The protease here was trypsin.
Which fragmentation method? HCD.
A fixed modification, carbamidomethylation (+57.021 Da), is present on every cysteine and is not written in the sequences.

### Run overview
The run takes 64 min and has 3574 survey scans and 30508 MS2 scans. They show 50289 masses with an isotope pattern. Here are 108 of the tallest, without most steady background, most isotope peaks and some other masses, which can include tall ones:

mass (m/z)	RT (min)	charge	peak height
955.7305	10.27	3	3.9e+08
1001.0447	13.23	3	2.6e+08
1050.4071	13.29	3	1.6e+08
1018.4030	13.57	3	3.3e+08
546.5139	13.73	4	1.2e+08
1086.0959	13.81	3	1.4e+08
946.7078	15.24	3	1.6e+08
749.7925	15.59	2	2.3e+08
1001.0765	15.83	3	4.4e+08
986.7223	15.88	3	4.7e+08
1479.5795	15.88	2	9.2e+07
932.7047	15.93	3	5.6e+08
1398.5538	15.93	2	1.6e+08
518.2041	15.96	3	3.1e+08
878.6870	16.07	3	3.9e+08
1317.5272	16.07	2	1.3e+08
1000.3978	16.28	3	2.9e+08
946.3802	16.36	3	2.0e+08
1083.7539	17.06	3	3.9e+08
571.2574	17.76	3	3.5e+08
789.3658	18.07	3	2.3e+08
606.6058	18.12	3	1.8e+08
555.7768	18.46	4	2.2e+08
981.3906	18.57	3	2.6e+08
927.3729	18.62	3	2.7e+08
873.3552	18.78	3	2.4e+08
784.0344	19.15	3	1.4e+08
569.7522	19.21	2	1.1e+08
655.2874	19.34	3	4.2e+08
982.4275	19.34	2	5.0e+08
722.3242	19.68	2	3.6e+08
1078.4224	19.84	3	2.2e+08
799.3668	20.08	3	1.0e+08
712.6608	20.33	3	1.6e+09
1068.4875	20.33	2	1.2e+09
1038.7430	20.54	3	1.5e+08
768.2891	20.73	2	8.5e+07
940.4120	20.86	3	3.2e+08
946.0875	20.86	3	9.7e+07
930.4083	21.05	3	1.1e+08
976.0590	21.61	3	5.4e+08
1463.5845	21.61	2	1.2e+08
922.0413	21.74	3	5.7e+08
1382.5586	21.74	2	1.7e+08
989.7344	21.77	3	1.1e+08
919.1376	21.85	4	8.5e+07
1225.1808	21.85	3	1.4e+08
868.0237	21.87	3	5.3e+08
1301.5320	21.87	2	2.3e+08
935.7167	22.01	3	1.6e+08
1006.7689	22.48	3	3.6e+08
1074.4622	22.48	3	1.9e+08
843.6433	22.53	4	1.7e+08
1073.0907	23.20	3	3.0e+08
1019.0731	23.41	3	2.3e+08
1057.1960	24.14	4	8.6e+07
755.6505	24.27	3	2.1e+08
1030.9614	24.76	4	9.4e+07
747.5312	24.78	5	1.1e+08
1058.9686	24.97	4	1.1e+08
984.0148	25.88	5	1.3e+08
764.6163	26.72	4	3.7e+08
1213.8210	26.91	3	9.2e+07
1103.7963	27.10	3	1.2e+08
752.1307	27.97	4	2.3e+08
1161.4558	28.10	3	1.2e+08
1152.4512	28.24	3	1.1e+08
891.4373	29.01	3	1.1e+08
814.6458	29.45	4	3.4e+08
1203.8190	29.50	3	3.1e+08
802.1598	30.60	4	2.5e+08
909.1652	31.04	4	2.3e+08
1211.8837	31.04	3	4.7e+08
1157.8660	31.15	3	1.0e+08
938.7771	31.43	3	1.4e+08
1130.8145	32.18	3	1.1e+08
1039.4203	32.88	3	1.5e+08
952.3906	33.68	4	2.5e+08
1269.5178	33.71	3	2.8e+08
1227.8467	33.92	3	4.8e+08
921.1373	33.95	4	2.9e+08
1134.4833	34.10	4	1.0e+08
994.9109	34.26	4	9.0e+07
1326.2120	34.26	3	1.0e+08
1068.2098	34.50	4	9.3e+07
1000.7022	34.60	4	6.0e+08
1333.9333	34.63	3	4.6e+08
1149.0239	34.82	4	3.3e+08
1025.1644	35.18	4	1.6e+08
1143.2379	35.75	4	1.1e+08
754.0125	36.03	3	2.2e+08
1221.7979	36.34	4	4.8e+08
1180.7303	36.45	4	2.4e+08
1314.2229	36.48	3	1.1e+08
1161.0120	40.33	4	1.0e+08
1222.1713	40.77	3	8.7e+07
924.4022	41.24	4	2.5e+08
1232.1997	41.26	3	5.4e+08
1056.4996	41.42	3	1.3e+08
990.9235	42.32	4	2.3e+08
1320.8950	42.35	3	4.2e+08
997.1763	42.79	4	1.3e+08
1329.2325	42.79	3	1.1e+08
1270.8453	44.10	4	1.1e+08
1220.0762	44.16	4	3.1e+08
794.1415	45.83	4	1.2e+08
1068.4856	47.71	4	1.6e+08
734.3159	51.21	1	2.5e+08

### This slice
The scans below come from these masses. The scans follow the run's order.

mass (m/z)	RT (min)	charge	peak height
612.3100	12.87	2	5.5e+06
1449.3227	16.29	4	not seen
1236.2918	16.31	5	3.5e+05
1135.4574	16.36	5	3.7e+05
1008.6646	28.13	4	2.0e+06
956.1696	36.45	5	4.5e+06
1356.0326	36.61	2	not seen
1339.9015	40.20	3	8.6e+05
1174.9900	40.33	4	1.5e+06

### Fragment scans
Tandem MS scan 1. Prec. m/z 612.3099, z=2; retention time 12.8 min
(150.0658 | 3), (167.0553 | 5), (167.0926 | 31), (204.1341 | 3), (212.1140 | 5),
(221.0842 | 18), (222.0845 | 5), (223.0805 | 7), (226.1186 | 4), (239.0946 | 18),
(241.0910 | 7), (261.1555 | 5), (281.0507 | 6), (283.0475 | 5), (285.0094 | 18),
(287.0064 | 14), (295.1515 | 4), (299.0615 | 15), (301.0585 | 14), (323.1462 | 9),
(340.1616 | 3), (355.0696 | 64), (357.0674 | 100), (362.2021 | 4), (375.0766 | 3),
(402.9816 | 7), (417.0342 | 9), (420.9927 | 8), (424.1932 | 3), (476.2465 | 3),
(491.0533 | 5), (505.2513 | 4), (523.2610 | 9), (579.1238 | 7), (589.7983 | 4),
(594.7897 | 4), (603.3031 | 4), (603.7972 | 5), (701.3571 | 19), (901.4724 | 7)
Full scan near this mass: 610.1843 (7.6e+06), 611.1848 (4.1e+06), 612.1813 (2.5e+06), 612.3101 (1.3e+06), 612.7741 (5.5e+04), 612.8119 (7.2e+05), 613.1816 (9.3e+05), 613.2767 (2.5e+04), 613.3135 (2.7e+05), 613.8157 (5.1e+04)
Annotation:
- y2+ +GK, 204.1341
- y3+ +G, 261.1555
- y4+ +T, 362.2021
- precursor-H2O++, 603.3031
- precursor-NH3++, 603.7972
Proposed sequence: HATEKHSATGGK
Confidence: 90%
Alternatives: none in contention

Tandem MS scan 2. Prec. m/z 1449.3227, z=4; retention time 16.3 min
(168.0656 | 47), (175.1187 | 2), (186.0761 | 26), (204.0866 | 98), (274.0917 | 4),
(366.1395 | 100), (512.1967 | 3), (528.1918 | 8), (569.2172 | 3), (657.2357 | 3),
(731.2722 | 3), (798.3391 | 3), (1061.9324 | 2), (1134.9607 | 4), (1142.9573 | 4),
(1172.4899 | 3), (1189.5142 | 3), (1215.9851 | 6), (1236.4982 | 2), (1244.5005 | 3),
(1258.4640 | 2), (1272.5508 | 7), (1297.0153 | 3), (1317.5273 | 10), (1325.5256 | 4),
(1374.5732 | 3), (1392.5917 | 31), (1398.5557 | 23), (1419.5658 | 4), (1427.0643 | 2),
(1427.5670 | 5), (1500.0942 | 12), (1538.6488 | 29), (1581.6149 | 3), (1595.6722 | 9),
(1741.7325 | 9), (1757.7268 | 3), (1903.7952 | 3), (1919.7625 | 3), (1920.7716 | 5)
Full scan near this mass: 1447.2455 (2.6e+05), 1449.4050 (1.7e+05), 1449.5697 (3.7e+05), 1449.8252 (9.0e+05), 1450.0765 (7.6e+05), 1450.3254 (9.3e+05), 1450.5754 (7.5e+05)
Annotation: -
Proposed sequence: not identified

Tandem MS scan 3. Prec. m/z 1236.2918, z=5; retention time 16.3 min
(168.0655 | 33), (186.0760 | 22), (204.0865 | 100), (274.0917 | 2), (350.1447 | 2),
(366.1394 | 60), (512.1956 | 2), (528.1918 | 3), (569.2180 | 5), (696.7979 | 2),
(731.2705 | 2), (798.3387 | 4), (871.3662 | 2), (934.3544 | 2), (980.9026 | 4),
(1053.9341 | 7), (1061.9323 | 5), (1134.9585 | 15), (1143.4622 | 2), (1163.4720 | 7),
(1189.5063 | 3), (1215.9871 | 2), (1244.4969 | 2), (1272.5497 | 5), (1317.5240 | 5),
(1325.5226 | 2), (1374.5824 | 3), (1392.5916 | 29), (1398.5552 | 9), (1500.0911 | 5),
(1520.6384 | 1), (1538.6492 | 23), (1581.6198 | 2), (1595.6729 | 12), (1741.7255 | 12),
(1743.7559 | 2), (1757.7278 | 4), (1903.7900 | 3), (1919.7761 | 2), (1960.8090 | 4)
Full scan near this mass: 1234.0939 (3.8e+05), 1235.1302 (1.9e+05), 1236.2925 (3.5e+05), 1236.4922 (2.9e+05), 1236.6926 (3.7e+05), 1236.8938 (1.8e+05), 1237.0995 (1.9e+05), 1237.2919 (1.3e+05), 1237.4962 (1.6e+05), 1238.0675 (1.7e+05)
Annotation: -
Proposed sequence: unknown

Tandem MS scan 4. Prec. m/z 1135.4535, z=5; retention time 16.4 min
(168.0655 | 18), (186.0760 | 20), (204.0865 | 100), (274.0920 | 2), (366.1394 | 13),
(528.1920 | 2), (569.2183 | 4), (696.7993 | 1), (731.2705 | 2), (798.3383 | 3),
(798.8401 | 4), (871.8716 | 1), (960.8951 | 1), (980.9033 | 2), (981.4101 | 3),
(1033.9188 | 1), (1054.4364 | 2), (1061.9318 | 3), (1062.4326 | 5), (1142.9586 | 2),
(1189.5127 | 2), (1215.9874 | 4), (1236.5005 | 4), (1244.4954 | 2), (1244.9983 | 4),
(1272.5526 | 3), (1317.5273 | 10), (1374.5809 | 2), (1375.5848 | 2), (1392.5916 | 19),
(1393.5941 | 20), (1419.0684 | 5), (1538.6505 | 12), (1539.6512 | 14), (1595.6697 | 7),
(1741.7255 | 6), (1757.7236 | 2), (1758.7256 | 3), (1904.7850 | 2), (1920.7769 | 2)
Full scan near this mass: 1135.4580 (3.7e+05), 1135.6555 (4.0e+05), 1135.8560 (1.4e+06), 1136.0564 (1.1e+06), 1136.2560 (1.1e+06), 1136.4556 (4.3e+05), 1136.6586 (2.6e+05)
Annotation: -
Proposed sequence: not identified

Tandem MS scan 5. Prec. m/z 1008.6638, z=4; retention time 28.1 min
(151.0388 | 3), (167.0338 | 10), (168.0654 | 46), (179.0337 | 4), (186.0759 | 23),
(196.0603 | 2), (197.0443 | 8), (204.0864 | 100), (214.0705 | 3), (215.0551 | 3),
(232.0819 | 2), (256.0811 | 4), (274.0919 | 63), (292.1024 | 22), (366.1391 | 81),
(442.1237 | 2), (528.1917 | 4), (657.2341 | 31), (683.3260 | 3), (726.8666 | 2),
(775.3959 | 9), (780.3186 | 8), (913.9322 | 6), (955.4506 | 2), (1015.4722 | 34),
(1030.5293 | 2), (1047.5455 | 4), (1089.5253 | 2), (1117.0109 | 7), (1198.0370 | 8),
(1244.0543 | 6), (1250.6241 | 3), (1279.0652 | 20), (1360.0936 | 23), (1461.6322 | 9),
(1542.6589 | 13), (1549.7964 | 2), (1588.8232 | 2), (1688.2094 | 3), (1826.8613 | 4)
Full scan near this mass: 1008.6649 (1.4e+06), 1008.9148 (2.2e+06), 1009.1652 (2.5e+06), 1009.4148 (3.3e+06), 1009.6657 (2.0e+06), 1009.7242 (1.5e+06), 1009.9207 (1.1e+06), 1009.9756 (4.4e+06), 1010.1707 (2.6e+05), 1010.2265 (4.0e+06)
Annotation:
- y11+, 1250.6241
- y13++ +AM, 726.8666
- y14+ +P, 1549.7964
- y14++, 775.3959
- ox HexNAc-2H2O, 168.0654
- ox HexNAc-H2O, 186.0759
- ox HexNAc, 204.0864
- ox NeuAc-H2O, 274.0919
- ox NeuAc, 292.1024
- ox HexHexNAc, 366.1391
- ox Hex2HexNAc, 528.1917
- ox HexHexNAcNeuAc, 657.2341
- Y1+Fuc++, 1015.4722
- Y2+Fuc++, 1117.0109
Proposed sequence: MPAMVPGWNHGN(+2350.83)ITR
Confidence: 90%
Alternatives: none in contention

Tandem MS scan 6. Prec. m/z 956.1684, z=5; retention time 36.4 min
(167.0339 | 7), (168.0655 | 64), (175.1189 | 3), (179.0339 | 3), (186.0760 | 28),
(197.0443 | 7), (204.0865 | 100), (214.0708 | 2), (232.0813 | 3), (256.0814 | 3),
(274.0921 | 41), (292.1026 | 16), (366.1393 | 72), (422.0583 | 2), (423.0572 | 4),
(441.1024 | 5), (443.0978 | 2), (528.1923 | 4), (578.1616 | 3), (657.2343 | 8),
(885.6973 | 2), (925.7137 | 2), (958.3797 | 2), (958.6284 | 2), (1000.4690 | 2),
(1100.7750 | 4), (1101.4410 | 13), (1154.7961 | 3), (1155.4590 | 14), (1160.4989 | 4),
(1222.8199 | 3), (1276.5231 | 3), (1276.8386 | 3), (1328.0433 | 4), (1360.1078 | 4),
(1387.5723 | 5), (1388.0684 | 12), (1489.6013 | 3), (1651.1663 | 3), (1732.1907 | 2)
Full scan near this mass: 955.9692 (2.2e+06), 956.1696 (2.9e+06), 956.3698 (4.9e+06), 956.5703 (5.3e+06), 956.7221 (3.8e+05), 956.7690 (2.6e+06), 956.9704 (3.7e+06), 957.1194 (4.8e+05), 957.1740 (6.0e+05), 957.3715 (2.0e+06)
Annotation: -
Proposed sequence: no confident match

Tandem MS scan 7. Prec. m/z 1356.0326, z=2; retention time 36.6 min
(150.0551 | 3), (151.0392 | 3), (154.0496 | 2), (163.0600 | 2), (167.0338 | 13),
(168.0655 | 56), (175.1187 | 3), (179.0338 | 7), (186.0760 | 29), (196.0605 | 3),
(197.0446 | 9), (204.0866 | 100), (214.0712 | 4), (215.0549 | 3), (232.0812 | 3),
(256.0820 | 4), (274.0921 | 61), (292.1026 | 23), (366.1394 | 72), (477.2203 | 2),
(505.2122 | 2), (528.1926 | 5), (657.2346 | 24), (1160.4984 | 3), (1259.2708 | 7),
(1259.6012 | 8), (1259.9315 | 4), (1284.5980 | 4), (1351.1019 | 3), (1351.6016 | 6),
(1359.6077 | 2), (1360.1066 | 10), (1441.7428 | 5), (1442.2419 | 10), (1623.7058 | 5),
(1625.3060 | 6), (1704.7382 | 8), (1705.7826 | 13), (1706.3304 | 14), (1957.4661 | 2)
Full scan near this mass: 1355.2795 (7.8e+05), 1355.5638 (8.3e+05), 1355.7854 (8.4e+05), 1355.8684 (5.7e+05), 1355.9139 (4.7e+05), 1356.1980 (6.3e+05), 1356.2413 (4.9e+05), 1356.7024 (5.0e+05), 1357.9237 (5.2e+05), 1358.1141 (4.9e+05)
Annotation: -
Proposed sequence: not identified

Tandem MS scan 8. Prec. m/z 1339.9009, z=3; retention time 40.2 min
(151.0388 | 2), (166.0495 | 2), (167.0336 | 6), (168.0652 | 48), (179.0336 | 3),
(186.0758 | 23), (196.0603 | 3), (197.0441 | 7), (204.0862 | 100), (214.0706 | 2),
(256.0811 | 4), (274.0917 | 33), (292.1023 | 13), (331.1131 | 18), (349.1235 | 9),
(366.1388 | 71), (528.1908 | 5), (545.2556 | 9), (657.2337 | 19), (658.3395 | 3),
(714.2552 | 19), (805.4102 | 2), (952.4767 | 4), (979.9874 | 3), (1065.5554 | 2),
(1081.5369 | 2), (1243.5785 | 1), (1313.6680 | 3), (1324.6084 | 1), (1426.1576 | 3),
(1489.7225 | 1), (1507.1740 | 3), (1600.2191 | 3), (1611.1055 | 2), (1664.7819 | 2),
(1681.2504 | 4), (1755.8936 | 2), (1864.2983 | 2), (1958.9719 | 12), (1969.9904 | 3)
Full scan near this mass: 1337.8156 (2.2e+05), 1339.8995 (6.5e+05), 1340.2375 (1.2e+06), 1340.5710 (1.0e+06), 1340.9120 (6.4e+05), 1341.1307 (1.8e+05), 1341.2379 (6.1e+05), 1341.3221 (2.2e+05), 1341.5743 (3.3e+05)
Annotation: -
Proposed sequence: none found

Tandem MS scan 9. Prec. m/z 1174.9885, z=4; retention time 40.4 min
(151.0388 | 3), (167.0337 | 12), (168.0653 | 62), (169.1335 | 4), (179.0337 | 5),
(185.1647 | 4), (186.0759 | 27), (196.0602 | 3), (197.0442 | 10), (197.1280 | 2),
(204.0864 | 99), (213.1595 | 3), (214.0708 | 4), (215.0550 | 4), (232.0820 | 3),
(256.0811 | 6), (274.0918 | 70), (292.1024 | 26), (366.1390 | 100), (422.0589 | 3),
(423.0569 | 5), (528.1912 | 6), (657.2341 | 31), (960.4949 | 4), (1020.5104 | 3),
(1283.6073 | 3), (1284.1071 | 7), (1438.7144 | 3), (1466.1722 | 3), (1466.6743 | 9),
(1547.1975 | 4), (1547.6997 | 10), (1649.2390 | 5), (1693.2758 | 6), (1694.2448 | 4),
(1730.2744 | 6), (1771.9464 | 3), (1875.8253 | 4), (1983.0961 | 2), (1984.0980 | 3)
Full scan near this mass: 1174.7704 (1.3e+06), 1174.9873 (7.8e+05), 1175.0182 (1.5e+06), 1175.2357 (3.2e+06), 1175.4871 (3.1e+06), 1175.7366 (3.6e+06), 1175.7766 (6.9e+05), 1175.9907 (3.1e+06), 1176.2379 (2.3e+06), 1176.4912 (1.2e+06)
Annotation: -
Proposed sequence: no confident match

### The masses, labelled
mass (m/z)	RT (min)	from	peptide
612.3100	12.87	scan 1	HATEKHSATGGK
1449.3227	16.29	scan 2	unlabelled
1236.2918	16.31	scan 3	unlabelled
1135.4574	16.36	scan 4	unlabelled
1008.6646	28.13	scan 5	MPAMVPGWNHGN(+2350.83)ITR
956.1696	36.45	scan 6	unlabelled
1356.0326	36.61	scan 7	unlabelled
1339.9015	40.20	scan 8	unlabelled
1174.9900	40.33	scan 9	unlabelled